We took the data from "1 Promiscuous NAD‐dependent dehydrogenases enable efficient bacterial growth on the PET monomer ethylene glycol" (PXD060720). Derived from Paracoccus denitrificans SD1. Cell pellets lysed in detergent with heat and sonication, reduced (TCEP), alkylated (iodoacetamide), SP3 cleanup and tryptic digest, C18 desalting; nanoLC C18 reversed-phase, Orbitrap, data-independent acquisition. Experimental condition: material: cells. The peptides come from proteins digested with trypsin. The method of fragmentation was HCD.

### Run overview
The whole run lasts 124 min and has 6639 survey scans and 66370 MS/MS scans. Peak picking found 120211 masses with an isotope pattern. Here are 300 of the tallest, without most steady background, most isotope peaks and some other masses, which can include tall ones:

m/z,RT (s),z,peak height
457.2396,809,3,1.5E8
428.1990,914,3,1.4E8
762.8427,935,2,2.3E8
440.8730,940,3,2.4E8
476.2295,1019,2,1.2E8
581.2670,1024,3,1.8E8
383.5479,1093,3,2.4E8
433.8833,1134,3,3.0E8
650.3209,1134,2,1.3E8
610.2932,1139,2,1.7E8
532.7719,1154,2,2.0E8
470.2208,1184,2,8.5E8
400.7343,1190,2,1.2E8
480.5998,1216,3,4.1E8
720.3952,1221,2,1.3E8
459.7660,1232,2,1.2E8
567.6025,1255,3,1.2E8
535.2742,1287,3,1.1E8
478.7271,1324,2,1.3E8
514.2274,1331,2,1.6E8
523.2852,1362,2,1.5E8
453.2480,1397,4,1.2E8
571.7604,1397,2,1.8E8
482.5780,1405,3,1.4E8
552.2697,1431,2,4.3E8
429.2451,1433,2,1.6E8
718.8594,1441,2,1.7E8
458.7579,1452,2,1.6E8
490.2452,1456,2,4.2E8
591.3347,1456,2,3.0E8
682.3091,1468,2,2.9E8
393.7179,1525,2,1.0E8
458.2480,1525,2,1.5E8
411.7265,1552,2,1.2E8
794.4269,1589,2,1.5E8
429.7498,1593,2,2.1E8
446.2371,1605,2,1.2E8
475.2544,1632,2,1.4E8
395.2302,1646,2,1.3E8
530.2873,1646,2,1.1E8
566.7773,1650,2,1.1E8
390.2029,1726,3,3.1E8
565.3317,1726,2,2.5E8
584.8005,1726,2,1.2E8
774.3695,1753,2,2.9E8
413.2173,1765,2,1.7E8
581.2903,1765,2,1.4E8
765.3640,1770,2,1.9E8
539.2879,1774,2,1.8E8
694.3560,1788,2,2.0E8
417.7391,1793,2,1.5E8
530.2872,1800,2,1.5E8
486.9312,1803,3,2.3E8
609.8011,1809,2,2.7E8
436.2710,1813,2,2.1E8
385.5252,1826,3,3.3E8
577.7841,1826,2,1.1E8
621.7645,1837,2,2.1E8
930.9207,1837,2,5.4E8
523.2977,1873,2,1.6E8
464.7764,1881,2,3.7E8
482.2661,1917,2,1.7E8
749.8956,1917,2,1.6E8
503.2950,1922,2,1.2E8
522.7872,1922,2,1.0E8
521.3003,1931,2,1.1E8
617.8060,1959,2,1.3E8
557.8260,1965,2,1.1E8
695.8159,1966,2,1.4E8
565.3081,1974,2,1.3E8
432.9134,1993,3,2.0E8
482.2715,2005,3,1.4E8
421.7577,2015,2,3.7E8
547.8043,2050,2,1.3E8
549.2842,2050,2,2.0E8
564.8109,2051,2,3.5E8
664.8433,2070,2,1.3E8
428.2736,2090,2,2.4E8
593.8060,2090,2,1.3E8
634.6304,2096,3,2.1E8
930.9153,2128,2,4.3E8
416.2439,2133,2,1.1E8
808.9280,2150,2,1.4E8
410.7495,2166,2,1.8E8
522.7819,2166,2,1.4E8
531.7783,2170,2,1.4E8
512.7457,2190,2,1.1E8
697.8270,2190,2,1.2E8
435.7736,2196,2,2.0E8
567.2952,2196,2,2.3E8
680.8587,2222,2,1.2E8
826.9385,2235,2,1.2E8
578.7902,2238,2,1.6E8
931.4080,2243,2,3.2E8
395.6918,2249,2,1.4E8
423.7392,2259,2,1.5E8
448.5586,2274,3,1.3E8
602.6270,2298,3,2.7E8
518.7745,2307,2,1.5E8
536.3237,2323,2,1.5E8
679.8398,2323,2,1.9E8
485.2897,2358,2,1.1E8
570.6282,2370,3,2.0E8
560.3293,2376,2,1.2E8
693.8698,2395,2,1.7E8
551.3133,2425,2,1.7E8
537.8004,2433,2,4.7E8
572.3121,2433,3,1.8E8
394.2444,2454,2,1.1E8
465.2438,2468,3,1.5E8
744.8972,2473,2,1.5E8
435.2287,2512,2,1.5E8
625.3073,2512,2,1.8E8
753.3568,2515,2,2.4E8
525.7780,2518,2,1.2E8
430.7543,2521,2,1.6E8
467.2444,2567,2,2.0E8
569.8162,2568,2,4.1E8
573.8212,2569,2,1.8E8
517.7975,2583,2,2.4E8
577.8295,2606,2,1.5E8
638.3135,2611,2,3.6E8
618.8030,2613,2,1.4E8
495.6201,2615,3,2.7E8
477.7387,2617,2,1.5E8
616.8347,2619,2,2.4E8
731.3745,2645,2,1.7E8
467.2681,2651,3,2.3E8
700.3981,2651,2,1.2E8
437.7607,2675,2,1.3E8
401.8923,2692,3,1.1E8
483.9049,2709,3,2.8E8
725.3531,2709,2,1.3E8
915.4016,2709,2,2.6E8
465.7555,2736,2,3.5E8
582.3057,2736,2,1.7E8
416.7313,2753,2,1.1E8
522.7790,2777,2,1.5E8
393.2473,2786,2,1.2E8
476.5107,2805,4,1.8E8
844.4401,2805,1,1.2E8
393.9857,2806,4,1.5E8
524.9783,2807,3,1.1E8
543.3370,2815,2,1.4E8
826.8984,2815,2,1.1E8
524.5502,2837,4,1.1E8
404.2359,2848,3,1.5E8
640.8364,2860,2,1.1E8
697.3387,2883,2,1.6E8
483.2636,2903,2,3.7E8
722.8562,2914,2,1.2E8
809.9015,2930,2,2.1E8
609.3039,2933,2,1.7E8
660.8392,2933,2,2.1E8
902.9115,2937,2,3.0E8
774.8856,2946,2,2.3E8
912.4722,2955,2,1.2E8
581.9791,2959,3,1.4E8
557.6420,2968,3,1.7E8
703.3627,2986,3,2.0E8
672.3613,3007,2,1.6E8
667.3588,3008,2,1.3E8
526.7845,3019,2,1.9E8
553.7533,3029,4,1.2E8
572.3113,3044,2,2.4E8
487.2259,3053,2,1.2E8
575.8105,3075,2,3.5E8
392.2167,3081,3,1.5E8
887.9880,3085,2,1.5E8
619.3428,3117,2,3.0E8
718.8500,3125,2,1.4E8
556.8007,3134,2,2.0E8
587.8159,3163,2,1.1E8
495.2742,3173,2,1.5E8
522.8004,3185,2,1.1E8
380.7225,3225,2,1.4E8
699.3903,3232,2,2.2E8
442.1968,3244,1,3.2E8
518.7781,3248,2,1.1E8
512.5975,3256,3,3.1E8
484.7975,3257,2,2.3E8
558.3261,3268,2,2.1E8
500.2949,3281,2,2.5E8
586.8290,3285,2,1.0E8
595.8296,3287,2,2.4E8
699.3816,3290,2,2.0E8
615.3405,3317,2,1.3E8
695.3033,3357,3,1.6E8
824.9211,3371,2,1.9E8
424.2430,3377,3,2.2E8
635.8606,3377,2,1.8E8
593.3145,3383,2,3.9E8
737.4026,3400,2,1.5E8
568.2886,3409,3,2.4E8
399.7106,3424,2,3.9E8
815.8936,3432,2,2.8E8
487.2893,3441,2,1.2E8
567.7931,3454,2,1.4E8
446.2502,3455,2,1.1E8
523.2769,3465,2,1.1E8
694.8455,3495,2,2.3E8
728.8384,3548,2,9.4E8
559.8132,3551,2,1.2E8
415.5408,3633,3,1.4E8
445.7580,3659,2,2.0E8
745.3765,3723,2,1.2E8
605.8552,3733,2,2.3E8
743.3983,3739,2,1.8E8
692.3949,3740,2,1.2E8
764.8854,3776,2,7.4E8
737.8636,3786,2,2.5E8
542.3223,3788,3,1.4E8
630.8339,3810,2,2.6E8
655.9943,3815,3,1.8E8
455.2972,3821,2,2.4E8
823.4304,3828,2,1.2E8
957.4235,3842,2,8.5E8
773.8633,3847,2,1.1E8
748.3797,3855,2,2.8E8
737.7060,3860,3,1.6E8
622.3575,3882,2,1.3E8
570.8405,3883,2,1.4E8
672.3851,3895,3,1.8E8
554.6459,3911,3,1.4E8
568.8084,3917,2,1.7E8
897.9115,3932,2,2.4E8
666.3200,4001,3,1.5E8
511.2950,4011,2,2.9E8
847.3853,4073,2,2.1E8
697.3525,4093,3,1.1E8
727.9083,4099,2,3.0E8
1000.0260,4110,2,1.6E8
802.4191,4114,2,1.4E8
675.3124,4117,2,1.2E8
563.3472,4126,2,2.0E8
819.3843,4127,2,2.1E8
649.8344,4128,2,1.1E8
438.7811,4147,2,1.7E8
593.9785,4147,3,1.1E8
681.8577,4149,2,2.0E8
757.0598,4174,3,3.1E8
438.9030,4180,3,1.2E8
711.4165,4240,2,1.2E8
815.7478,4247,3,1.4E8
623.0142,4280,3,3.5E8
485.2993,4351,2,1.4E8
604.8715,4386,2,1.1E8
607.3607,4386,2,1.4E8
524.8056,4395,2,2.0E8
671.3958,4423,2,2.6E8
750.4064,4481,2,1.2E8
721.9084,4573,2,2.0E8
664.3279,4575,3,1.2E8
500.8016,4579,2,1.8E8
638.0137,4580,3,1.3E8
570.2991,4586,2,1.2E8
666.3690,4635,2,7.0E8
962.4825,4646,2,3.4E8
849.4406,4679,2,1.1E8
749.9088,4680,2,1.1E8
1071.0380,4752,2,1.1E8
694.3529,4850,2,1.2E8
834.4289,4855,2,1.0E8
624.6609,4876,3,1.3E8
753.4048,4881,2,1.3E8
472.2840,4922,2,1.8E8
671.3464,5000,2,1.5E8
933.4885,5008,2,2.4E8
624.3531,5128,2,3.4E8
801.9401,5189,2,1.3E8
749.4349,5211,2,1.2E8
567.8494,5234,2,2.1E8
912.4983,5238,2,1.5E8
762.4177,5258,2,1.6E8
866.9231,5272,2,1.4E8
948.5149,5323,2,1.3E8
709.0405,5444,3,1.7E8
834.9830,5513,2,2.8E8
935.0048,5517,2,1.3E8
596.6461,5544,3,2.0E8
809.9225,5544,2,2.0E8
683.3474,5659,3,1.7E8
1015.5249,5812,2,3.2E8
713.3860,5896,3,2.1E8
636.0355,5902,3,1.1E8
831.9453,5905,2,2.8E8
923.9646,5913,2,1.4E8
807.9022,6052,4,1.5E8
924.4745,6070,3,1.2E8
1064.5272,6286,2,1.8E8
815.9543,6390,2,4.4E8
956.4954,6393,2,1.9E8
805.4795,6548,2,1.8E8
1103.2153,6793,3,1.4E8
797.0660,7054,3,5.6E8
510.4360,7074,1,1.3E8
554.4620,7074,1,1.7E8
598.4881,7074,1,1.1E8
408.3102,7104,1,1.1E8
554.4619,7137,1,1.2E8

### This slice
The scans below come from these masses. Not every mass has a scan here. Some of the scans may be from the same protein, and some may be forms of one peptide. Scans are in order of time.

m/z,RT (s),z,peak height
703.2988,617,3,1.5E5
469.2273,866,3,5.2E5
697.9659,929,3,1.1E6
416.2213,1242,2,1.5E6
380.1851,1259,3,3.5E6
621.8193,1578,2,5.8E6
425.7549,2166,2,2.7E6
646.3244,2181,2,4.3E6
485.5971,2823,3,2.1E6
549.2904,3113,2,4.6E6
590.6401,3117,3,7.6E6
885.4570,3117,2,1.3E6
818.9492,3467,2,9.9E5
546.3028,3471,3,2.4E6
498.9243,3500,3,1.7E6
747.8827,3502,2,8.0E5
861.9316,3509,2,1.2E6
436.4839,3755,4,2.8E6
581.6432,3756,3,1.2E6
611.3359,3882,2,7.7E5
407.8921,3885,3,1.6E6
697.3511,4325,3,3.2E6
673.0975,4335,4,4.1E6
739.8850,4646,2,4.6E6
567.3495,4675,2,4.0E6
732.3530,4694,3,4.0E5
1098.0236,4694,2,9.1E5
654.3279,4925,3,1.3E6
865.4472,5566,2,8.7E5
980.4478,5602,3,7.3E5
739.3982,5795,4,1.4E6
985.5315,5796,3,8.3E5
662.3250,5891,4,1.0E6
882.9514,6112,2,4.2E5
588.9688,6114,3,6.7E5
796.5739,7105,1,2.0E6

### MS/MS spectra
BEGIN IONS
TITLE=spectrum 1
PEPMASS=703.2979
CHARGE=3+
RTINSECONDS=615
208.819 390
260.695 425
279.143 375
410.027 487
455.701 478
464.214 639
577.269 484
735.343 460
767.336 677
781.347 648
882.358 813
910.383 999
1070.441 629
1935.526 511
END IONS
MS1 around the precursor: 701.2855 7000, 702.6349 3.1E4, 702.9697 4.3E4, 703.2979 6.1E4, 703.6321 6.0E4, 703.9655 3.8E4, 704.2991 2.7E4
Possible peptides:
1. LGAHESGEEQSTDTENM[+15.9949]TR 90%
What each peak is: b9++ = 455.701, b6-H2O = 577.269, y6 = 767.336, b8 = 781.347, y7 = 882.358, b9 = 910.383, y9 = 1070.441

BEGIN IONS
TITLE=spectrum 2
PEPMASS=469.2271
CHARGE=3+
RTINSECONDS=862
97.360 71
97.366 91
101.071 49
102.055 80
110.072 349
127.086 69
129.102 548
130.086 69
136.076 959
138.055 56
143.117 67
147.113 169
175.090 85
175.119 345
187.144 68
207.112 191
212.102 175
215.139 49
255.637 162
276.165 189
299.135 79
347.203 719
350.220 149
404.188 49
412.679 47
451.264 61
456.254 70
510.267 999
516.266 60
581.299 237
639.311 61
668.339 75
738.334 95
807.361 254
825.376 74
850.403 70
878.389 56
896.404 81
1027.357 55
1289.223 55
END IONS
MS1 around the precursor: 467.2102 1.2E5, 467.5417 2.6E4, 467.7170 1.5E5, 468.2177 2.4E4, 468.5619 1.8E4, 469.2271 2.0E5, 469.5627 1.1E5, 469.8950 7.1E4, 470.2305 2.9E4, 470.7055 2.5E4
Possible peptides: not identified

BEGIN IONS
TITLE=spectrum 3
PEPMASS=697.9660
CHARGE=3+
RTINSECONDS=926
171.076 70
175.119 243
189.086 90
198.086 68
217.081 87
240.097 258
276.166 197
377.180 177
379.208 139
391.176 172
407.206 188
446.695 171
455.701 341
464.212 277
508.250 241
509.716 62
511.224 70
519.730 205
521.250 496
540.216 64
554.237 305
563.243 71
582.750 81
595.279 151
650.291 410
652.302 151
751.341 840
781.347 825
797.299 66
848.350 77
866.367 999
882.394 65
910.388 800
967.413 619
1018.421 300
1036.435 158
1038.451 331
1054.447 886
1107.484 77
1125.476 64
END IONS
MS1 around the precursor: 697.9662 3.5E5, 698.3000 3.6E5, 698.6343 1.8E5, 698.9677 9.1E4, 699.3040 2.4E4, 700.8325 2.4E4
Against scan 1, this peptide measures about 16.00 Da lighter. The peaks in common include that scan's b8, b9 and b9++. Shifted by that mass: scan 1's y6 to 751.341, y7 to 866.367, y9 to 1054.447.
Possible peptides:
1. LGAHESGEEQSTDTENMTR 99%
What each peak is: internal ST-H2O = 171.076, y1 = 175.119, internal ST = 189.086, internal ES = 217.081, y2 = 276.166, b4 = 379.208, b8++ = 391.176, y3 = 407.206, b9-H2O++ = 446.695, b9++ = 455.701, b5 = 508.250, b10++ = 519.730, y4 = 521.250, b11-H2O++ = 554.237, b11++ = 563.243, y10-H2O++ = 582.750, b6 = 595.279, y5 = 650.291, b7 = 652.302, y6 = 751.341, b8 = 781.347, y7-H2O = 848.350, y7 = 866.367, a9 = 882.394, b9 = 910.388, y8 = 967.413, y9-H2O = 1036.435, b10 = 1038.451, y9 = 1054.447, b11 = 1125.476

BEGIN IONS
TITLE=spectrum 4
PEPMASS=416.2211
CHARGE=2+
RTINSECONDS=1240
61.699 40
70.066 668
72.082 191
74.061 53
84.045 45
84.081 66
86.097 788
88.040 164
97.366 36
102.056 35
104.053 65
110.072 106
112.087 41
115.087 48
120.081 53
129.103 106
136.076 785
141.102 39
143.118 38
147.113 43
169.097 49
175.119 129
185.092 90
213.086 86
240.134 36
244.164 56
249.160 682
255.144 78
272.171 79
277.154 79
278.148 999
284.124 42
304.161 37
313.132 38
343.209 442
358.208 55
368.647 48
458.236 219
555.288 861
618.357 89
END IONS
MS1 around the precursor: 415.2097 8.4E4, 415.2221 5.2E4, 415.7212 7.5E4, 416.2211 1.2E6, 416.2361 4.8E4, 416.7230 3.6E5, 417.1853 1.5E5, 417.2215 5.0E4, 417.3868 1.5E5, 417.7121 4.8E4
Possible peptides:
1. LYPDAPR 99%
What each peak is: P immonium = 70.066, L/I immonium = 86.097, D immonium = 88.040, R-NH3 immonium = 112.087, Y immonium = 136.076, internal AP-CO = 141.102, internal AP = 169.097, y1 = 175.119, internal PD-CO = 185.092, internal PD = 213.086, a2 = 249.160, y2-NH3 = 255.144, y2 = 272.171, b2 = 277.154, y5++ = 278.148, internal PDA = 284.124, y3 = 343.209, y4 = 458.236, y5 = 555.288

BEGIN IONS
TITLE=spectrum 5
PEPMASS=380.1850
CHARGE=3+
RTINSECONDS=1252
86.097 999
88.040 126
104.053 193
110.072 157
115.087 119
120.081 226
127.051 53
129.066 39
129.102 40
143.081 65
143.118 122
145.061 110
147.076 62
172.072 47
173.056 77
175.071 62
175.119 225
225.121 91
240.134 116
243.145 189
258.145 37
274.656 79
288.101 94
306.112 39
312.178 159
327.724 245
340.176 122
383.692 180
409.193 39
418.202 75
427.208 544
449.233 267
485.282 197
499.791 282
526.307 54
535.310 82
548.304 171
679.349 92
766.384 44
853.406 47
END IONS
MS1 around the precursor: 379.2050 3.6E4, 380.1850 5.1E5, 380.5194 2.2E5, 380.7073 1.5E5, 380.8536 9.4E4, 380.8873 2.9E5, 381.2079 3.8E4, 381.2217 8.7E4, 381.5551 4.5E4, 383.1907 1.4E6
Possible peptides:
1. DGISSMVHHR 99%
What each peak is: L/I immonium = 86.097, a1 = 88.040, M immonium = 104.053, H immonium = 110.072, a2 = 145.061, internal SS-CO = 147.076, b2 = 173.056, internal SS = 175.071, y1 = 175.119, y3++ = 225.121, a3 = 258.145, y4++ = 274.656, internal SSM-H2O = 288.101, internal SSM = 306.112, y2 = 312.178, y5++ = 340.176, y6++ = 383.692, y7-H2O++ = 418.202, y7++ = 427.208, y3 = 449.233, y4 = 548.304, y5 = 679.349, y6 = 766.384, y7 = 853.406

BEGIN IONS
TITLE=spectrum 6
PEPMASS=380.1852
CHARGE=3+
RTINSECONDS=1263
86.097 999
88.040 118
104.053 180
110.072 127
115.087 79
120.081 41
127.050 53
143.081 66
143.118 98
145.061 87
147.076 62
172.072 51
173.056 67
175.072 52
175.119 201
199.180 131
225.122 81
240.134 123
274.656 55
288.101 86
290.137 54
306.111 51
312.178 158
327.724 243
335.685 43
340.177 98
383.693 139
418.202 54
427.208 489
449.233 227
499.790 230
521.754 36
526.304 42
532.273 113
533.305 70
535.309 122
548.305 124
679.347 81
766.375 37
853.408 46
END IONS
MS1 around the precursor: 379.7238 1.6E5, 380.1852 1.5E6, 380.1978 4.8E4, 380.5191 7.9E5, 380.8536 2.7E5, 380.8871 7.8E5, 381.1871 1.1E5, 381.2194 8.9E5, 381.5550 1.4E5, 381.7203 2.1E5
The same precursor as scan 5 and at about the same time. Recurring here: scan 5's y4, y4++, y5, y5++, y6, y6++, y7 and y7++.
Possible peptides:
1. DGISSMVHHR 99%
What each peak is: L/I immonium = 86.097, a1 = 88.040, M immonium = 104.053, H immonium = 110.072, a2 = 145.061, internal SS-CO = 147.076, b2 = 173.056, internal SS = 175.072, y1 = 175.119, y3++ = 225.122, y4++ = 274.656, internal SSM-H2O = 288.101, internal SSM = 306.111, y2 = 312.178, y5++ = 340.177, y6++ = 383.693, y7-H2O++ = 418.202, y7++ = 427.208, y3 = 449.233, y4 = 548.305, y5 = 679.347, y6 = 766.375, y7 = 853.408

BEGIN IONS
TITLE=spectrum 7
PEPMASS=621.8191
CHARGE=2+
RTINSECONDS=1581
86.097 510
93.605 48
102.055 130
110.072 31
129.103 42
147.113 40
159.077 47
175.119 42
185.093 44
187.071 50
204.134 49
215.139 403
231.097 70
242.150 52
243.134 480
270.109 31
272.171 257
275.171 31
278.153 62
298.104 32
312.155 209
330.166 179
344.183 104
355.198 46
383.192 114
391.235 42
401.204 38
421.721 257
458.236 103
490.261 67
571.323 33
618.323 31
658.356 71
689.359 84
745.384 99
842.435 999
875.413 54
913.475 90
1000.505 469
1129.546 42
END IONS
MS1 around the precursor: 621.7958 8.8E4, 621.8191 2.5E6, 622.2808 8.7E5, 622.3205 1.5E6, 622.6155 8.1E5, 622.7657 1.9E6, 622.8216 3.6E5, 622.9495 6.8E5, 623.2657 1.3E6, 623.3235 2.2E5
Possible peptides:
1. LESAPSSIGEPR 99%
What each peak is: L/I immonium = 86.097, E immonium = 102.055, internal SA = 159.077, y1 = 175.119, internal PS = 185.093, internal GE = 187.071, a2 = 215.139, b2 = 243.134, y2 = 272.171, b3-H2O = 312.155, b3 = 330.166, b4-H2O = 383.192, b4 = 401.204, y8++ = 421.721, y4 = 458.236, y5 = 571.323, y6 = 658.356, y7 = 745.384, y9 = 913.475, y10 = 1000.505, y11 = 1129.546

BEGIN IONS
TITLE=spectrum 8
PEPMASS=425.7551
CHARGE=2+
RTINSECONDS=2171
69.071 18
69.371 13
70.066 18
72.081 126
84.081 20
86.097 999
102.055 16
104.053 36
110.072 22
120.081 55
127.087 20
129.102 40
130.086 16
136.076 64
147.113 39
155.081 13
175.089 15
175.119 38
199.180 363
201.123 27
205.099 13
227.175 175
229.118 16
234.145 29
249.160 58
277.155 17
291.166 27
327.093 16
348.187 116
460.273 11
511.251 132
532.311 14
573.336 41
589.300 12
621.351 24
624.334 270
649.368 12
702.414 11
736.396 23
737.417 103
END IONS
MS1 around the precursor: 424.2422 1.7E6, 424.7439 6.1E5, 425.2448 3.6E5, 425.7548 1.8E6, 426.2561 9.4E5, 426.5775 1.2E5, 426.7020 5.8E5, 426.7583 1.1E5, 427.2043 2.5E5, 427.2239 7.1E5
Possible peptides:
1. ILLYGGSK 99%
What each peak is: K-NH3 immonium = 84.081, L/I immonium = 86.097, y1-H2O = 129.102, y1-NH3 = 130.086, Y immonium = 136.076, y1 = 147.113, a2 = 199.180, b2 = 227.175, y2 = 234.145, internal LY-CO = 249.160, internal LY = 277.155, y3 = 291.166, y4 = 348.187, y5 = 511.251, y6 = 624.334, y7 = 737.417

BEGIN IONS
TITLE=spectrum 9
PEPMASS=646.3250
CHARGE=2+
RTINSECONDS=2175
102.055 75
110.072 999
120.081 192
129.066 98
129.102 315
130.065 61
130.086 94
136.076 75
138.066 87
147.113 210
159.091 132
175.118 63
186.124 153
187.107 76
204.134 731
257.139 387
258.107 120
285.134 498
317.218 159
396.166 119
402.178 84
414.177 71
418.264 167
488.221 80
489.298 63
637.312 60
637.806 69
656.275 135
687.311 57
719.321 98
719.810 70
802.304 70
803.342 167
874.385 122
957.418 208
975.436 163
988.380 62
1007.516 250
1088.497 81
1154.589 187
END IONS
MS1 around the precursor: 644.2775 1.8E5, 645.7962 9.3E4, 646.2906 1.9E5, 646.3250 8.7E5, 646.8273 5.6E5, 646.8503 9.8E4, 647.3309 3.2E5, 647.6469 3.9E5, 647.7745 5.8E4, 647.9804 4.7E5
Possible peptides:
1. HFEQNFATIGK 99%
What each peak is: E immonium = 102.055, H immonium = 110.072, F immonium = 120.081, y1-H2O = 129.102, y1-NH3 = 130.086, y1 = 147.113, y2-H2O = 186.124, y2-NH3 = 187.107, y2 = 204.134, a2 = 257.139, internal EQ = 258.107, b2 = 285.134, y3 = 317.218, b3-H2O = 396.166, b6++ = 402.178, b3 = 414.177, y4 = 418.264, b8++ = 488.221, y5 = 489.298, parent-H2O++ = 637.312, parent-NH3++ = 637.806, b5 = 656.275, b6 = 803.342, b7 = 874.385, b8-H2O = 957.418, b8 = 975.436, y9 = 1007.516, b9 = 1088.497, y10 = 1154.589

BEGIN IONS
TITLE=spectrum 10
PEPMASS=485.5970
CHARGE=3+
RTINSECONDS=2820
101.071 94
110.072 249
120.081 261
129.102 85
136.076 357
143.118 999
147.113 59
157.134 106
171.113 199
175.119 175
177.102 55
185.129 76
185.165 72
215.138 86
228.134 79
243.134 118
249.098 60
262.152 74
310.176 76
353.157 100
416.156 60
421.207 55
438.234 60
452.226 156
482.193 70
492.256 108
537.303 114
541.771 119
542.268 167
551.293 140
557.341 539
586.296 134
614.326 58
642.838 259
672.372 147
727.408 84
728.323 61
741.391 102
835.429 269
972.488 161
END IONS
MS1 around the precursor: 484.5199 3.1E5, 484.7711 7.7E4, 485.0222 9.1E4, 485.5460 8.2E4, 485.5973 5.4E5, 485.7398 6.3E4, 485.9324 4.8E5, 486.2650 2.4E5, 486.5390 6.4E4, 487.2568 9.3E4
Possible peptides:
1. GILAQHYDPTALR 99%
What each peak is: Q immonium = 101.071, H immonium = 110.072, Y immonium = 136.076, a2 = 143.118, internal LA-CO = 157.134, b2 = 171.113, y1 = 175.119, internal LA = 185.129, internal HYD = 416.156, y9-H2O++ = 541.771, y9-NH3++ = 542.268, y5 = 557.341, y10++ = 586.296, y11++ = 642.838, y6 = 672.372, y7 = 835.429, y8 = 972.488
Probably mixed in: SGAHVVYGFVQYK, charge 3, m/z 485.58; its peaks: y1 = 147.113, y2 = 310.176, b4 = 353.157, y3 = 438.234, b5 = 452.226, y4 = 537.303, b6 = 551.293, y6 = 741.391

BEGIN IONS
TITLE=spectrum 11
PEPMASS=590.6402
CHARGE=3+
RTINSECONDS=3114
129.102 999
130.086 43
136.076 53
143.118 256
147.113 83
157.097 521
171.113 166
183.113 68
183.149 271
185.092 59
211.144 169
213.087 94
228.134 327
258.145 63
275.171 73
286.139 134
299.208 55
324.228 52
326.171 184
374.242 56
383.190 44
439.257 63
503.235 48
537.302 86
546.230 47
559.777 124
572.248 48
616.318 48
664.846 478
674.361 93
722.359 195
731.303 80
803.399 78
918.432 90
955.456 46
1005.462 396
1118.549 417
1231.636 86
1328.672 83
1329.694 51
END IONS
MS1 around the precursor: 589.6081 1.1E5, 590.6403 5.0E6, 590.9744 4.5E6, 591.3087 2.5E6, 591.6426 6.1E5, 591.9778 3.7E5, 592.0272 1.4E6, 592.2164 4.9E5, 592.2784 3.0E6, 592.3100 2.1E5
Possible peptides:
1. GVAVDPILSDEHYVQK 99%
What each peak is: a2 = 129.102, y1-NH3 = 130.086, Y immonium = 136.076, internal VA-CO = 143.118, y1 = 147.113, b2 = 157.097, internal VA = 171.113, internal PI-CO = 183.149, internal DP-CO = 185.092, internal PI = 211.144, internal DP = 213.087, b3 = 228.134, y2-NH3 = 258.145, y2 = 275.171, internal AVD = 286.139, internal PIL = 324.228, internal DPI = 326.171, y3 = 374.242, internal AVDP = 383.190, internal DPIL = 439.257, y8++ = 503.235, y4 = 537.302, y9++ = 559.777, y10++ = 616.318, y11++ = 664.846, y5 = 674.361, y12++ = 722.359, y6 = 803.399, y7 = 918.432, y8 = 1005.462, y9 = 1118.549, y10 = 1231.636, y11 = 1328.672

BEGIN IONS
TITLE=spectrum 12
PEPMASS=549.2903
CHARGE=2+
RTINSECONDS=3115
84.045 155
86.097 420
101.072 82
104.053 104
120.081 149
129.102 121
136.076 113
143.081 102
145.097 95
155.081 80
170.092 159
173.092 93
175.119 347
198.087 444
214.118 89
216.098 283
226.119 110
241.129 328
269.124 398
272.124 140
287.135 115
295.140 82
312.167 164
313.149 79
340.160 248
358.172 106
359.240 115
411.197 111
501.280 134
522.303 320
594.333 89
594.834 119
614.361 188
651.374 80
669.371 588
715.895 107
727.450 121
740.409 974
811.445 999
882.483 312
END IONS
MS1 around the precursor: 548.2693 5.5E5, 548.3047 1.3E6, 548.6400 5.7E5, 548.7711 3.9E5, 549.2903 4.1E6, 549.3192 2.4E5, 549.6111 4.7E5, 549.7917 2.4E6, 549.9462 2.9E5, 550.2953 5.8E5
Possible peptides:
1. GGTAAAFYALR 99%
What each peak is: L/I immonium = 86.097, F immonium = 120.081, Y immonium = 136.076, internal AA = 143.081, internal TA-CO = 145.097, internal TA-H2O = 155.081, internal TA = 173.092, y1 = 175.119, b3-H2O = 198.087, internal AAA = 214.118, b3 = 216.098, b4-H2O = 269.124, b4 = 287.135, b5-H2O = 340.160, b5 = 358.172, y3 = 359.240, b6-H2O = 411.197, y4 = 522.303, y5 = 669.371, y6 = 740.409, y7 = 811.445, y8 = 882.483
Probably mixed in: GVDVLIATPGR, charge 2, m/z 549.32; its peaks: b3 = 272.124, y5 = 501.280, y6 = 614.361, y7 = 727.450

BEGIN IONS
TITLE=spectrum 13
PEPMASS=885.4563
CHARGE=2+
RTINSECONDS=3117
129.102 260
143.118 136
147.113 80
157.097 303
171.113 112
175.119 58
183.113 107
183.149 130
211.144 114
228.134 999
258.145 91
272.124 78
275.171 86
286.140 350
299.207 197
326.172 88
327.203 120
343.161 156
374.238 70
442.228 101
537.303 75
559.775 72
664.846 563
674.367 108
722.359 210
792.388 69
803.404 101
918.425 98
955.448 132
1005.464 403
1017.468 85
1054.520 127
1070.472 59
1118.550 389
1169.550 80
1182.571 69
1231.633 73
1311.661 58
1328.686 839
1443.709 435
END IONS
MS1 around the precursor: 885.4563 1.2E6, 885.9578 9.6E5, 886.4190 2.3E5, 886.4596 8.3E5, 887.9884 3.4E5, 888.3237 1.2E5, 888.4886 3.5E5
The same neutral mass as scan 11, at another charge and at about the same time. Shared peaks include scan 11's y7, y8, y9, y9++, y10, y11, y11++ and y12++.
Possible peptides:
1. GVAVDPILSDEHYVQK 99%
What each peak is: a2 = 129.102, internal VA-CO = 143.118, y1 = 147.113, b2 = 157.097, internal VA = 171.113, internal PI-CO = 183.149, internal PI = 211.144, b3 = 228.134, y2-NH3 = 258.145, y2 = 275.171, internal AVD = 286.140, a4 = 299.207, internal DPI = 326.172, b4 = 327.203, y3 = 374.238, b5 = 442.228, y4 = 537.303, y9++ = 559.775, y11++ = 664.846, y5 = 674.367, y12++ = 722.359, y6 = 803.404, y7 = 918.425, y8 = 1005.464, y9 = 1118.550, y10 = 1231.633, y11-NH3 = 1311.661, y11 = 1328.686, y12 = 1443.709

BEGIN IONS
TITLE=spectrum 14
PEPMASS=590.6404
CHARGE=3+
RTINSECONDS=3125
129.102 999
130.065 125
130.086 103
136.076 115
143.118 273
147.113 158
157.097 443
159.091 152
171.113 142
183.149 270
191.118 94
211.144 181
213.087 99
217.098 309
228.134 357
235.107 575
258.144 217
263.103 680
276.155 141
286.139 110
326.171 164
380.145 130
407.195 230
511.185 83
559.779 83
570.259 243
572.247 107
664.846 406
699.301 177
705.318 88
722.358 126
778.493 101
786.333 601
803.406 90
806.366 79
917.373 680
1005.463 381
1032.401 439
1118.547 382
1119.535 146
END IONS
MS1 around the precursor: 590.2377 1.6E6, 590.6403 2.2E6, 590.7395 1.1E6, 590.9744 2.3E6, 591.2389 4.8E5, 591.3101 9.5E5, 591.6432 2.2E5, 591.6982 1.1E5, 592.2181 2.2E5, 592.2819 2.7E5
The same precursor as scan 11 and at about the same time. Shared peaks include scan 11's b3, y1, y6, y8, y9, y9++, y11++ and y12++.
Possible peptides:
1. GVAVDPILSDEHYVQK 99%
What each peak is: a2 = 129.102, y1-NH3 = 130.086, Y immonium = 136.076, y1 = 147.113, b2 = 157.097, b3 = 228.134, y2-NH3 = 258.144, internal AVD = 286.139, internal DPI = 326.171, y9++ = 559.779, y11++ = 664.846, y12++ = 722.358, y6 = 803.406, y8 = 1005.463, y9 = 1118.547
Probably mixed in: FDMSEYMEK, charge 2, m/z 590.24; its peaks: b2 = 263.103, y2 = 276.155, y3 = 407.195, y4 = 570.259, y5 = 699.301, y6 = 786.333, y7 = 917.373, y8 = 1032.401

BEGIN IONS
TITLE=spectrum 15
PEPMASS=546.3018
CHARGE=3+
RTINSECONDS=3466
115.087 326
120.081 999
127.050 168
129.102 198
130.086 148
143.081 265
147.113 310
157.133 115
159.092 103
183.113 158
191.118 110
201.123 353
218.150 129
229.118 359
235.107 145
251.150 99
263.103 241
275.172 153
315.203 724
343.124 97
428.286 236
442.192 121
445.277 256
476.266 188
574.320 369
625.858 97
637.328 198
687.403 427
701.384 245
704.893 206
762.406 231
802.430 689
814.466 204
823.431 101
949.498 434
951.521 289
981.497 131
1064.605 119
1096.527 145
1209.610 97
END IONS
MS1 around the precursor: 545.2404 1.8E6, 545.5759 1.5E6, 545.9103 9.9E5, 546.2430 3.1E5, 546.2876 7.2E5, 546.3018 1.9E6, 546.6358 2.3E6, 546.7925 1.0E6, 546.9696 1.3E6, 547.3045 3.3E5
Possible peptides:
1. IDSASVIHISADIPAK 99%
What each peak is: y1-H2O = 129.102, y1-NH3 = 130.086, y1 = 147.113, a2 = 201.123, y2 = 218.150, b2 = 229.118, internal IH = 251.150, y3 = 315.203, y4 = 428.286, y9++ = 476.266, y12++ = 625.858, y7 = 701.384, y14++ = 704.893, y15++ = 762.406, y8 = 814.466, b8 = 823.431, y9 = 951.521, y10 = 1064.605, b12 = 1209.610

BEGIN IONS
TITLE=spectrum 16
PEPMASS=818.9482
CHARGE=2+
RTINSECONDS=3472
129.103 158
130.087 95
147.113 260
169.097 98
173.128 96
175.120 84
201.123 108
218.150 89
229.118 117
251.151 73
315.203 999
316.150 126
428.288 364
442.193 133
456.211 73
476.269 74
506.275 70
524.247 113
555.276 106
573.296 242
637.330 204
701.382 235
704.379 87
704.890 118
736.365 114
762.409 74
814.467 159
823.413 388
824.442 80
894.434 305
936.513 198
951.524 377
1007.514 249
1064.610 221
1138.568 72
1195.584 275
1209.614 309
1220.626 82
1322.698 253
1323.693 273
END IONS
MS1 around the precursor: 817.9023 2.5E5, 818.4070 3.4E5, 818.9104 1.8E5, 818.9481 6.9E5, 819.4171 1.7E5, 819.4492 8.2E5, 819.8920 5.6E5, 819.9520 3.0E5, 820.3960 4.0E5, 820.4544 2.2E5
The same neutral mass as scan 15, in a different charge state and at about the same time. The peaks in common include that scan's y4, y7, y8, y9, y9++, y10, y14++ and y15++.
Possible peptides:
1. IDSASVIHISADIPAK 99%
What each peak is: y1-H2O = 129.103, y1-NH3 = 130.087, y1 = 147.113, internal PA = 169.097, a2 = 201.123, y2 = 218.150, b2 = 229.118, internal IH = 251.151, y3 = 315.203, b3 = 316.150, y4 = 428.288, b5-H2O = 456.211, y9++ = 476.269, b6-H2O = 555.276, y7 = 701.382, y14++ = 704.890, y15++ = 762.409, y8 = 814.467, b9 = 936.513, y9 = 951.524, y10 = 1064.610, b12 = 1209.614, b13 = 1322.698, b13 13C = 1323.693

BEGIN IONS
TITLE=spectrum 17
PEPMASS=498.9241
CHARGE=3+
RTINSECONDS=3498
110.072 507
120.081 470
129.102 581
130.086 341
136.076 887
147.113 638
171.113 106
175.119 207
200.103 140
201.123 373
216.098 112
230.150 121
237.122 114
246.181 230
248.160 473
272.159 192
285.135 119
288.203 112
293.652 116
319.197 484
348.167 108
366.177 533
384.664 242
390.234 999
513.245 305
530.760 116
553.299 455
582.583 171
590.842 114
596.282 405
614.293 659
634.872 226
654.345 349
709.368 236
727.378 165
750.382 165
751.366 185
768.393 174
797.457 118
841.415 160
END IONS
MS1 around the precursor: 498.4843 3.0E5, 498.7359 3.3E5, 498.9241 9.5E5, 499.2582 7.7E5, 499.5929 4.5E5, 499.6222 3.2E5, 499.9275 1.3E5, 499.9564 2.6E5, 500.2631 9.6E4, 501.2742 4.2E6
Possible peptides:
1. DLHFTLNTYAATK 99%
What each peak is: H immonium = 110.072, F immonium = 120.081, y1-H2O = 129.102, y1-NH3 = 130.086, Y immonium = 136.076, y1 = 147.113, a2 = 201.123, internal NT = 216.098, y2-H2O = 230.150, y2 = 248.160, internal HF = 285.135, y3 = 319.197, b3-H2O = 348.167, b3 = 366.177, y4 = 390.234, b4 = 513.245, y5 = 553.299, b5-H2O = 596.282, b5 = 614.293, y6 = 654.345, b6-H2O = 709.368, b6 = 727.378, y7-H2O = 750.382, y7-NH3 = 751.366, y7 = 768.393, b7 = 841.415

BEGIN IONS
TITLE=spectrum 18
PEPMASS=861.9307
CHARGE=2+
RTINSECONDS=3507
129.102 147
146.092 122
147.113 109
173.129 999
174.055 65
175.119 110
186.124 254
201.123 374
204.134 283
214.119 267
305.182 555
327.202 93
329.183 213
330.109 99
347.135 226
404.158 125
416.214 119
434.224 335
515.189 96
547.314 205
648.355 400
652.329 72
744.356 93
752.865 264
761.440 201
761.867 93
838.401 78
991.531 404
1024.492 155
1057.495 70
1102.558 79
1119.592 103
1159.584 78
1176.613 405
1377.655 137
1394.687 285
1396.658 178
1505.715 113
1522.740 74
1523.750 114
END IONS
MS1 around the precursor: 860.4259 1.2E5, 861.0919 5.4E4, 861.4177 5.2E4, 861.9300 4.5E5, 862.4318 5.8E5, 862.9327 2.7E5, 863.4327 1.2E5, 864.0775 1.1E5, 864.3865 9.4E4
Possible peptides:
1. NVISGEVSVDAN[+0.9840]GVFSK 80%
What each peak is: y1-H2O = 129.102, y1 = 147.113, a2 = 186.124, b2 = 214.119, b3 = 327.202, y6 = 652.329, y8 = 838.401, y10 = 1024.492, y14 = 1396.658

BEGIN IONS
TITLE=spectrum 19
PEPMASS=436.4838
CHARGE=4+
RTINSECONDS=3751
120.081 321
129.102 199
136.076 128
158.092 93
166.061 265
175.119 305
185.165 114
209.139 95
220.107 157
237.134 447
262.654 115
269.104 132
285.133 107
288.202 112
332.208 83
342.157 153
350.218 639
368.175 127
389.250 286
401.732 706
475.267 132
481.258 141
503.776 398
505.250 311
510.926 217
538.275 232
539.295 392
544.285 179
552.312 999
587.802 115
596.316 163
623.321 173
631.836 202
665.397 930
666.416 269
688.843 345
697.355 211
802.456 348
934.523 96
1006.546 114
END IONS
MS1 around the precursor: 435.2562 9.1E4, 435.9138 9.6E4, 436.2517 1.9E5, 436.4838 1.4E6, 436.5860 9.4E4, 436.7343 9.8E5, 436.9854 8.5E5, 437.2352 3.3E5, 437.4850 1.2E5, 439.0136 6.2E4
Possible peptides:
1. LVHMANAGFHLYTLR 99%
What each peak is: F immonium = 120.081, Y immonium = 136.076, y1-NH3 = 158.092, y1 = 175.119, a2 = 185.165, internal VH-CO = 209.139, internal VH = 237.134, internal HM = 269.104, internal FH = 285.133, y2 = 288.202, b3-H2O = 332.208, internal GFH = 342.157, b3 = 350.218, internal VHM = 368.175, y3 = 389.250, y6++ = 401.732, y7++ = 475.267, b4 = 481.258, y8++ = 503.776, y13+++ = 510.926, y9++ = 539.295, y4 = 552.312, y11-NH3++ = 623.321, y11++ = 631.836, y5 = 665.397, y12-NH3++ = 688.843, y12++ = 697.355, y6 = 802.456, y8 = 1006.546

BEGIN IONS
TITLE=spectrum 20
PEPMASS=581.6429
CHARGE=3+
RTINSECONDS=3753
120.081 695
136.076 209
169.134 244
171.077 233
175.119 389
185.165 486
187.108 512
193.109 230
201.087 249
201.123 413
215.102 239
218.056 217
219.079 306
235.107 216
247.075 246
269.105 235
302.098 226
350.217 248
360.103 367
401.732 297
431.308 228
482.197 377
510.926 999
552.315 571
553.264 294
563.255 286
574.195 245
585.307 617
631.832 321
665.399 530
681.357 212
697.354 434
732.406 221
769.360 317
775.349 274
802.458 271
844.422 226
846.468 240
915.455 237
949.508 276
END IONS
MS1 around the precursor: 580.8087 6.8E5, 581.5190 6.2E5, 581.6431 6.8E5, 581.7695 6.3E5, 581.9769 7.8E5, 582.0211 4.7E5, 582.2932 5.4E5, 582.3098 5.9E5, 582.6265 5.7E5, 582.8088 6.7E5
Same neutral mass as scan 19, in a different charge state and at about the same time. Shared peaks include scan 19's y1, y4, y5, y6, y6++, y11++, y12++ and y13+++.
Possible peptides:
1. LVHMANAGFHLYTLR 99%
What each peak is: F immonium = 120.081, Y immonium = 136.076, y1 = 175.119, a2 = 185.165, b3 = 350.217, y6++ = 401.732, y13+++ = 510.926, y4 = 552.315, y11++ = 631.832, y5 = 665.399, y12++ = 697.354, y6 = 802.458

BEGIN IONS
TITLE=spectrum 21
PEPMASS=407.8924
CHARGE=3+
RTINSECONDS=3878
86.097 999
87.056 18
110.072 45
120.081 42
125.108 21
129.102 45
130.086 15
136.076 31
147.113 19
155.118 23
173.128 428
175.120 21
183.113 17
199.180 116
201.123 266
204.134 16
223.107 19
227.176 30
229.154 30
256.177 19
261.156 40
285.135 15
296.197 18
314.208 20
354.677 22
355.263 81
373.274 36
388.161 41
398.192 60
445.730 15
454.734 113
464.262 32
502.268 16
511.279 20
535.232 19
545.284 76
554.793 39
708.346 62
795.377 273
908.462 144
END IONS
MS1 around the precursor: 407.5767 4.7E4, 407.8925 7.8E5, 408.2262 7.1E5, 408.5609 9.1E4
Possible peptides:
1. LSLLSYHFGGK 99%
What each peak is: L/I immonium = 86.097, H immonium = 110.072, F immonium = 120.081, y1-H2O = 129.102, y1-NH3 = 130.086, Y immonium = 136.076, y1 = 147.113, a2 = 173.128, b2-H2O = 183.113, internal LL-CO = 199.180, b2 = 201.123, y2 = 204.134, internal LL = 227.176, y3 = 261.156, internal HF = 285.135, b3-H2O = 296.197, b3 = 314.208, y6++ = 354.677, internal SYH = 388.161, y7++ = 398.192, y8-H2O++ = 445.730, y8++ = 454.734, y9-H2O++ = 502.268, y9++ = 511.279, internal SYHF = 535.232, y5 = 545.284, y10++ = 554.793, y6 = 708.346, y7 = 795.377, y8 = 908.462

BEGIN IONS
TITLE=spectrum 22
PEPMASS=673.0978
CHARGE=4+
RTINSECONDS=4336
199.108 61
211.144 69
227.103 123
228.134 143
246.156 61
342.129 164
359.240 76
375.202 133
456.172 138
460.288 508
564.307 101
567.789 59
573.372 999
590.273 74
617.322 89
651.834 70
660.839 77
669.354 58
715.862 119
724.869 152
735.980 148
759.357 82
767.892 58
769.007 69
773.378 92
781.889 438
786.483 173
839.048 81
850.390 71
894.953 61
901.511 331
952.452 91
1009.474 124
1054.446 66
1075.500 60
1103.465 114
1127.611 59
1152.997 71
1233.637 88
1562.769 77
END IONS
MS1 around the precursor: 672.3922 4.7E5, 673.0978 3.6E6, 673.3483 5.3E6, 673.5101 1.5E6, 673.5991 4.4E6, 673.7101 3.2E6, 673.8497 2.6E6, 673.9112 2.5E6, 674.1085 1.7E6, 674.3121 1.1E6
Possible peptides:
1. LNFIHIDHSGVSQNPEDNVITLAR 99%
What each peak is: internal PE-CO = 199.108, internal PE = 227.103, b2 = 228.134, y2 = 246.156, internal PED = 342.129, y3 = 359.240, b3 = 375.202, internal NPED = 456.172, y4 = 460.288, y10++ = 564.307, b10++ = 567.789, y5 = 573.372, b11++ = 617.322, b12-H2O++ = 651.834, b12++ = 660.839, b13-H2O++ = 715.862, b13++ = 724.869, b14-NH3++ = 773.378, b14++ = 781.889, y7 = 786.483, y8 = 901.511, b17++ = 952.452, b18++ = 1009.474, y10 = 1127.611, b11 = 1233.637, b14 = 1562.769

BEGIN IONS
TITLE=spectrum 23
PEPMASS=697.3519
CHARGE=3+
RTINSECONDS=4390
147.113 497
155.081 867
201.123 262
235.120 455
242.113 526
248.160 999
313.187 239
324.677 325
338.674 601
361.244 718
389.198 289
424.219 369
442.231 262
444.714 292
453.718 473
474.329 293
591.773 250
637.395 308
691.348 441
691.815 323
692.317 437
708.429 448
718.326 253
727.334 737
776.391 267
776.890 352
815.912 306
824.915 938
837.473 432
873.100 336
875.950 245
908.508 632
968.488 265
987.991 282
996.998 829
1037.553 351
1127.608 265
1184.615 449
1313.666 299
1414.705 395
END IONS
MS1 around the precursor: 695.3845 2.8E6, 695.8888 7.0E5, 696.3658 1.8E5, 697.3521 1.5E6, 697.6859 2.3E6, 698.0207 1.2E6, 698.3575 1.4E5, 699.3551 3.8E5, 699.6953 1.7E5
Possible peptides: no confident match

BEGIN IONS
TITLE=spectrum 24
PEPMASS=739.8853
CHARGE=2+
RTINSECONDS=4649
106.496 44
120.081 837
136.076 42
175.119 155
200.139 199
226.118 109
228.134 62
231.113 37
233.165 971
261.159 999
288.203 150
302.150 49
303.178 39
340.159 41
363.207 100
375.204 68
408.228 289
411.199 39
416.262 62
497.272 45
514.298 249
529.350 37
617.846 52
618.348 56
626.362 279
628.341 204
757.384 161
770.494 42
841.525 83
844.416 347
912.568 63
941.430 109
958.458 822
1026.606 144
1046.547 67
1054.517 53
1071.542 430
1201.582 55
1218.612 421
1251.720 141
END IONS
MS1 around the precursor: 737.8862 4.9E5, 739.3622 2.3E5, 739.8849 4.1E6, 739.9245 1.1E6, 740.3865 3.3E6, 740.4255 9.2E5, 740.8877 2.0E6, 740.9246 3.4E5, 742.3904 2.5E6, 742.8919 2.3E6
Possible peptides:
1. FLFLNSENPEIR 99%
What each peak is: F immonium = 120.081, y1 = 175.119, internal LN-CO = 200.139, internal LN = 228.134, a2 = 233.165, b2 = 261.159, y2 = 288.203, internal FLN = 375.204, b3 = 408.228, y4-NH3 = 497.272, y4 = 514.298, y5 = 628.341, y6 = 757.384, y7 = 844.416, y8-NH3 = 941.430, y8 = 958.458, y9-NH3 = 1054.517, y9 = 1071.542, y10-NH3 = 1201.582, y10 = 1218.612

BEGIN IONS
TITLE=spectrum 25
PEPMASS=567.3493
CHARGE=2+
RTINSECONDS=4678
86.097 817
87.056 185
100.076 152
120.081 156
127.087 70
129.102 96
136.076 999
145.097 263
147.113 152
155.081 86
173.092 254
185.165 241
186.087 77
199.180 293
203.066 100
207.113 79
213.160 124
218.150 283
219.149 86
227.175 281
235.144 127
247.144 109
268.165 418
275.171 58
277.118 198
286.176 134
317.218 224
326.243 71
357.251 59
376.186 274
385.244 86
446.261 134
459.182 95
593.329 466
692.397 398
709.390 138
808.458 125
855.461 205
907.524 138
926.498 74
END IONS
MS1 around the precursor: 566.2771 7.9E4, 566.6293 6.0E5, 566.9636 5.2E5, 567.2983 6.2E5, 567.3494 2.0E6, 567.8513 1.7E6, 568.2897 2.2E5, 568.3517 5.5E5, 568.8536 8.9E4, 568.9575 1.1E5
Possible peptides:
1. LLVVFSSIAGK 99%
What each peak is: L/I immonium = 86.097, F immonium = 120.081, y1-H2O = 129.102, y1 = 147.113, a2 = 199.180, b2 = 227.175, y3 = 275.171, b3 = 326.243, y7 = 709.390, y8 = 808.458, y9 = 907.524
Probably mixed in: ATLVSDANAYVFEVAK, charge 3, m/z 566.63; its peaks: b2 = 173.092, y2 = 218.150, b3 = 286.176, y3 = 317.218, b4 = 385.244, y4 = 446.261, y5 = 593.329, y6 = 692.397, y7 = 855.461, y8 = 926.498

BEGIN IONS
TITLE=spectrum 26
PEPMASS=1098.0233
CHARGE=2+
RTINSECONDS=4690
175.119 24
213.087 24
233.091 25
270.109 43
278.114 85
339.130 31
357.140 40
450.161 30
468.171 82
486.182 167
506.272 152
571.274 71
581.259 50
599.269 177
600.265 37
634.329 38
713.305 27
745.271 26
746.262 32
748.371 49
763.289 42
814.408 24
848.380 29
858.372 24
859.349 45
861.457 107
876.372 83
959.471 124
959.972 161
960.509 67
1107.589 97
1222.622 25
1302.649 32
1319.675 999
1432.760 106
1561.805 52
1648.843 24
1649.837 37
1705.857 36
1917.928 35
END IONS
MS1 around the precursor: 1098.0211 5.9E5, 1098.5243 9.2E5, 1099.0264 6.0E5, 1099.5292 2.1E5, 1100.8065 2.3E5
Possible peptides:
1. YNPDGSEIPDFVLNQPAYR 99%
What each peak is: y1 = 175.119, internal PD = 213.087, internal PDG = 270.109, b2 = 278.114, internal PDGS = 357.140, internal PDGSE = 486.182, y4 = 506.272, internal PDGSEI = 599.269, y5 = 634.329, b7-H2O = 745.271, b7-NH3 = 746.262, y6 = 748.371, b7 = 763.289, a8 = 848.380, b8-NH3 = 859.349, y7 = 861.457, b8 = 876.372, y17++ = 959.471, y17++ 13C = 959.972, y9 = 1107.589, y10 = 1222.622, y11-NH3 = 1302.649, y11 = 1319.675, y12 = 1432.760, y13 = 1561.805, y14 = 1648.843, y14 13C = 1649.837, y15 = 1705.857, y17 = 1917.928

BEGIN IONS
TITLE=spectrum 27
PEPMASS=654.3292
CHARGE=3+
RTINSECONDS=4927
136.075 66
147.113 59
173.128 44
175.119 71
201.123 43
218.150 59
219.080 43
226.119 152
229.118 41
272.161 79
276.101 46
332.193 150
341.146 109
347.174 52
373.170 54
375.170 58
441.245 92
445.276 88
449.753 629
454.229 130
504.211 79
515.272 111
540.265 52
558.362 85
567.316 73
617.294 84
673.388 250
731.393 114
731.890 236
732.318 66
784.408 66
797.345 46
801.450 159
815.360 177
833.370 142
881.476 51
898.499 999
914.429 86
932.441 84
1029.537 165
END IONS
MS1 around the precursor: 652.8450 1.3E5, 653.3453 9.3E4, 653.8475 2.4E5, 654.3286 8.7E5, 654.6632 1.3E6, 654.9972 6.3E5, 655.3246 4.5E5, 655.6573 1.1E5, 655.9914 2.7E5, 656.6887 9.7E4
Possible peptides: not identified

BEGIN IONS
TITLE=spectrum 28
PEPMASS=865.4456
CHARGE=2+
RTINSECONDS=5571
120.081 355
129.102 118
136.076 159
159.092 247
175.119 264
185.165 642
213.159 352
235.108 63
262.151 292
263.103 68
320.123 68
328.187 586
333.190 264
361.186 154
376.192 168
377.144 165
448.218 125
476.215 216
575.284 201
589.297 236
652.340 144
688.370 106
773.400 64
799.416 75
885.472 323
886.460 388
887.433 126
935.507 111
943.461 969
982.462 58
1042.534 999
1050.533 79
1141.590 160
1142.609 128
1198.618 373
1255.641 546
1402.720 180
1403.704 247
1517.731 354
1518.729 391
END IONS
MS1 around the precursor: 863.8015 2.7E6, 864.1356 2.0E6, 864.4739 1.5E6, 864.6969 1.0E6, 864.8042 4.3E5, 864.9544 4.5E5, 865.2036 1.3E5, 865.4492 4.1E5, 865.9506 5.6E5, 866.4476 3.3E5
Possible peptides:
1. IVDFGGVVGSFYLNSR 99%
What each peak is: F immonium = 120.081, Y immonium = 136.076, y1 = 175.119, a2 = 185.165, b2 = 213.159, internal SF = 235.108, y2 = 262.151, internal DF = 263.103, internal DFG = 320.123, b3 = 328.187, internal FGGV = 361.186, y3 = 376.192, internal DFGG = 377.144, b6 = 589.297, y5 = 652.340, b7 = 688.370, y6 = 799.416, y8 = 943.461, y9 = 1042.534, y10 = 1141.590, y11 = 1198.618, y12 = 1255.641, y13 = 1402.720, y14 = 1517.731, y14 13C = 1518.729

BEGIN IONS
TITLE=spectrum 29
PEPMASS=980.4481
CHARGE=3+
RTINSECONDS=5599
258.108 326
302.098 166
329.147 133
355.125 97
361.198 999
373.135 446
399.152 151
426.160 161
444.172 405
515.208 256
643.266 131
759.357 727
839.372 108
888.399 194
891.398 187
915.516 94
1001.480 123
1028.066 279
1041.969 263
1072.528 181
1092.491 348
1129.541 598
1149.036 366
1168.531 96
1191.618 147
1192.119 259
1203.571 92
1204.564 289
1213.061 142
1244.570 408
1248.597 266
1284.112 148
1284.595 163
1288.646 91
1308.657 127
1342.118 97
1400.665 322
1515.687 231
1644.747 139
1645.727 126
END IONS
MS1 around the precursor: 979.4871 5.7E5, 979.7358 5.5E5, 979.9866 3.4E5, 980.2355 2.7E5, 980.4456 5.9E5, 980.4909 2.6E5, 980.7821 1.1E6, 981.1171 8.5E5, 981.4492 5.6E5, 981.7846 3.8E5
Possible peptides: no confident match

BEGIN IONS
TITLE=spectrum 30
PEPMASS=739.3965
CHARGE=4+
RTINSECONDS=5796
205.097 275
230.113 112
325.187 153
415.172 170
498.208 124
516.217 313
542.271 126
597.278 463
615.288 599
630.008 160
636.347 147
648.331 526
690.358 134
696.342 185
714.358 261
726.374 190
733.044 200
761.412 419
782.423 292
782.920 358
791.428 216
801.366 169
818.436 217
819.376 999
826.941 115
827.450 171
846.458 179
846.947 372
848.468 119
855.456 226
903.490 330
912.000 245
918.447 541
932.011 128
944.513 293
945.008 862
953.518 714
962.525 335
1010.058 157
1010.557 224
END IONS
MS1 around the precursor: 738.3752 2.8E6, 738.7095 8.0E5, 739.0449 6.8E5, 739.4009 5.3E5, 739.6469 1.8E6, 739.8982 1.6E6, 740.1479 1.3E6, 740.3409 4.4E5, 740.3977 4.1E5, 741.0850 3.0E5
Possible peptides:
1. QTIPHSLAQINQHLAGLTIVGGYHTVW 90%
What each peak is: y1 = 205.097, b2 = 230.113, b3-H2O = 325.187, internal GGYH = 415.172, y4 = 542.271, b13-NH3++ = 726.374, b14-H2O++ = 782.423, b14-NH3++ = 782.920, b14++ = 791.428, y7-H2O = 801.366, b15-NH3++ = 818.436, y7 = 819.376, b15++ = 826.941, b15++ 13C = 827.450, b16-H2O++ = 846.458, b16-NH3++ = 846.947, b8 = 848.468, b16++ = 855.456, b17-NH3++ = 903.490, b17++ = 912.000, y8 = 918.447, b18-H2O++ = 953.518, b18++ = 962.525, b19-H2O++ = 1010.058, b19-NH3++ = 1010.557

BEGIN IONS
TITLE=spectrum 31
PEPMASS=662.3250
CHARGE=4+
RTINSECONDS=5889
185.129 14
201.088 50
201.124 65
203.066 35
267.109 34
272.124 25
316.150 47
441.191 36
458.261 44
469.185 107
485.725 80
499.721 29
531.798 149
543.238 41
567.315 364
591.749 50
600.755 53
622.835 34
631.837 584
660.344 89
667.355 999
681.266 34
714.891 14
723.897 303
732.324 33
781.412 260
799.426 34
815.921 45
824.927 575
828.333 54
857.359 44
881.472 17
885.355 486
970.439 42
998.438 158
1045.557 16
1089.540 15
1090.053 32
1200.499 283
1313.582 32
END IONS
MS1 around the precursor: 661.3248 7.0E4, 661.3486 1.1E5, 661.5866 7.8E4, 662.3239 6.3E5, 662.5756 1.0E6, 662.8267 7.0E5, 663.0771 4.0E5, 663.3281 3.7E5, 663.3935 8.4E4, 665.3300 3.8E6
Possible peptides:
1. AMEHPDFGISDLAEAFVRPSVAMR 99%
What each peak is: internal LA = 185.129, internal AE = 201.088, internal IS = 201.124, internal SD = 203.066, internal EH = 267.109, internal AEA = 272.124, internal ISD = 316.150, a4 = 441.191, y8++ = 458.261, b4 = 469.185, b9++ = 499.721, y9++ = 531.798, b10++ = 543.238, y10++ = 567.315, b11-H2O++ = 591.749, b11++ = 600.755, y11-H2O++ = 622.835, y11++ = 631.837, y6 = 660.344, y12++ = 667.355, b6 = 681.266, y13-H2O++ = 714.891, y13++ = 723.897, y14++ = 781.412, y7-NH3 = 799.426, y15-H2O++ = 815.921, y15++ = 824.927, b7 = 828.333, a8 = 857.359, y16++ = 881.472, b8 = 885.355, a9 = 970.439, b9 = 998.438, y9-NH3 = 1045.557, b11 = 1200.499, b12 = 1313.582

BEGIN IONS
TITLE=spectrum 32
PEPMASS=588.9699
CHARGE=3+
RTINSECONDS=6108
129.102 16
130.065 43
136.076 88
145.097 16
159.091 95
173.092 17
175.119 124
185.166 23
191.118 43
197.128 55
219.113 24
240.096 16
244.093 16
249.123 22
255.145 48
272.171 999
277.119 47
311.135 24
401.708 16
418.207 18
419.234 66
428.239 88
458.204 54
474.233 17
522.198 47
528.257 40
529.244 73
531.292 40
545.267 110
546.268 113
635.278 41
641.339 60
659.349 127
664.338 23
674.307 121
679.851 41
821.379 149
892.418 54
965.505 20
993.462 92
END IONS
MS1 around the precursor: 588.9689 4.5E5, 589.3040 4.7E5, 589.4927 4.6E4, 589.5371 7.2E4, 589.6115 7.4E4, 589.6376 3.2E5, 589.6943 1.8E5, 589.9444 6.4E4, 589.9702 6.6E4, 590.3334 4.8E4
Possible peptides:
1. QGAAFALLTAFEASDPR 99%
What each peak is: internal TA-CO = 145.097, internal TA = 173.092, y1 = 175.119, internal AF-CO = 191.118, internal AF = 219.113, b3-NH3 = 240.096, internal FE-CO = 249.123, y2-NH3 = 255.145, y2 = 272.171, internal FE = 277.119, b4-NH3 = 311.135, b5-NH3 = 458.204, y4 = 474.233, b6-H2O = 528.257, b6-NH3 = 529.244, y5 = 545.267, b6 = 546.268, b7-H2O = 641.339, b7 = 659.349, y6 = 674.307, y7 = 821.379, y8 = 892.418, y9 = 993.462

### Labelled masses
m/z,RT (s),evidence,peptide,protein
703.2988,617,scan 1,LGAHESGEEQSTDTENM[+15.9949]TR,"Transcriptional regulator, TetR family (A1BB12)"
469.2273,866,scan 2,no label,-
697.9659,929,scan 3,LGAHESGEEQSTDTENMTR,"Transcriptional regulator, TetR family (A1BB12)"
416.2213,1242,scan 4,LYPDAPR,"Transcriptional regulator, TetR family (A1BB12)"
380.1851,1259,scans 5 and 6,DGISSMVHHR,XcbB/CpsF family capsular polysaccharide biosynthesis protein (A1BC45)
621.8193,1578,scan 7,LESAPSSIGEPR,XcbB/CpsF family capsular polysaccharide biosynthesis protein (A1BC45)
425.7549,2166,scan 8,ILLYGGSK,XcbB/CpsF family capsular polysaccharide biosynthesis protein (A1BC45)
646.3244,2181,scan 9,HFEQNFATIGK,XcbB/CpsF family capsular polysaccharide biosynthesis protein (A1BC45)
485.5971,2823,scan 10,GILAQHYDPTALR,"Transcriptional regulator, TetR family (A1BB12)"
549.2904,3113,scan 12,GGTAAAFYALR,XcbB/CpsF family capsular polysaccharide biosynthesis protein (A1BC45)
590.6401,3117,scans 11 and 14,GVAVDPILSDEHYVQK,XcbB/CpsF family capsular polysaccharide biosynthesis protein (A1BC45)
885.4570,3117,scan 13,GVAVDPILSDEHYVQK,XcbB/CpsF family capsular polysaccharide biosynthesis protein (A1BC45)
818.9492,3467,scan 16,IDSASVIHISADIPAK,XcbB/CpsF family capsular polysaccharide biosynthesis protein (A1BC45)
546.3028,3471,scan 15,IDSASVIHISADIPAK,XcbB/CpsF family capsular polysaccharide biosynthesis protein (A1BC45)
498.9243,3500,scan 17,DLHFTLNTYAATK,XcbB/CpsF family capsular polysaccharide biosynthesis protein (A1BC45)
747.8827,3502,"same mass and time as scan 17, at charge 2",DLHFTLNTYAATK,XcbB/CpsF family capsular polysaccharide biosynthesis protein (A1BC45)
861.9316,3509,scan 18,NVISGEVSVDAN[+0.9840]GVFSK (uncertain),"XcbB/CpsF family capsular polysaccharide biosynthesis protein (A1BC45), if the peptide is right"
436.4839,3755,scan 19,LVHMANAGFHLYTLR,XcbB/CpsF family capsular polysaccharide biosynthesis protein (A1BC45)
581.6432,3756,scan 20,LVHMANAGFHLYTLR,XcbB/CpsF family capsular polysaccharide biosynthesis protein (A1BC45)
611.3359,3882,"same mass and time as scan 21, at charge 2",LSLLSYHFGGK,"Transcriptional regulator, TetR family (A1BB12)"
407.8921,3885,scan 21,LSLLSYHFGGK,"Transcriptional regulator, TetR family (A1BB12)"
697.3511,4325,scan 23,no label,-
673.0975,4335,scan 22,LNFIHIDHSGVSQNPEDNVITLAR,XcbB/CpsF family capsular polysaccharide biosynthesis protein (A1BC45)
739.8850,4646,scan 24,FLFLNSENPEIR,XcbB/CpsF family capsular polysaccharide biosynthesis protein (A1BC45)
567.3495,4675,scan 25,LLVVFSSIAGK,XcbB/CpsF family capsular polysaccharide biosynthesis protein (A1BC45)
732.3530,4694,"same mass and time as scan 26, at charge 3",YNPDGSEIPDFVLNQPAYR,leuD
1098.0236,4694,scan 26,YNPDGSEIPDFVLNQPAYR,leuD
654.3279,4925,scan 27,no label,-
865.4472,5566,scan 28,IVDFGGVVGSFYLNSR,XcbB/CpsF family capsular polysaccharide biosynthesis protein (A1BC45)
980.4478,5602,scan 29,no label,-
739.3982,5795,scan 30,QTIPHSLAQINQHLAGLTIVGGYHTVW,XcbB/CpsF family capsular polysaccharide biosynthesis protein (A1BC45)
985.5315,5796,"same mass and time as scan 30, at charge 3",QTIPHSLAQINQHLAGLTIVGGYHTVW,XcbB/CpsF family capsular polysaccharide biosynthesis protein (A1BC45)
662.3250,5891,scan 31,AMEHPDFGISDLAEAFVRPSVAMR,"Transcriptional regulator, TetR family (A1BB12)"
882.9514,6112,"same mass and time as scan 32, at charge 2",QGAAFALLTAFEASDPR,"Transcriptional regulator, TetR family (A1BB12)"
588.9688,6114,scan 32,QGAAFALLTAFEASDPR,"Transcriptional regulator, TetR family (A1BB12)"
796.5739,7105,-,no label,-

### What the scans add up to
- Scans 1, 3, 4, 10, 21, 31 and 32: 6 peptides of Transcriptional regulator, TetR family (Pden_4645, A1BB12). These scans cover residues 45-55, 81-104, 110-126, 131-143, 151-157 and 184-202 of its 224 residues.
- Scans 5, 6, 7, 8, 9, 11, 12, 13, 14, 15, 16, 17, 19, 20, 22, 24, 25, 28 and 30: 14 peptides of XcbB/CpsF family capsular polysaccharide biosynthesis protein (Pden_5029, A1BC45). These scans cover residues 37-52, 64-87, 96-120, 145-167, 176-186, 197-212, 239-257, 262-277, 280-292, 335-346 and 354-380 of its 380 residues. Scan 18 may belong here too.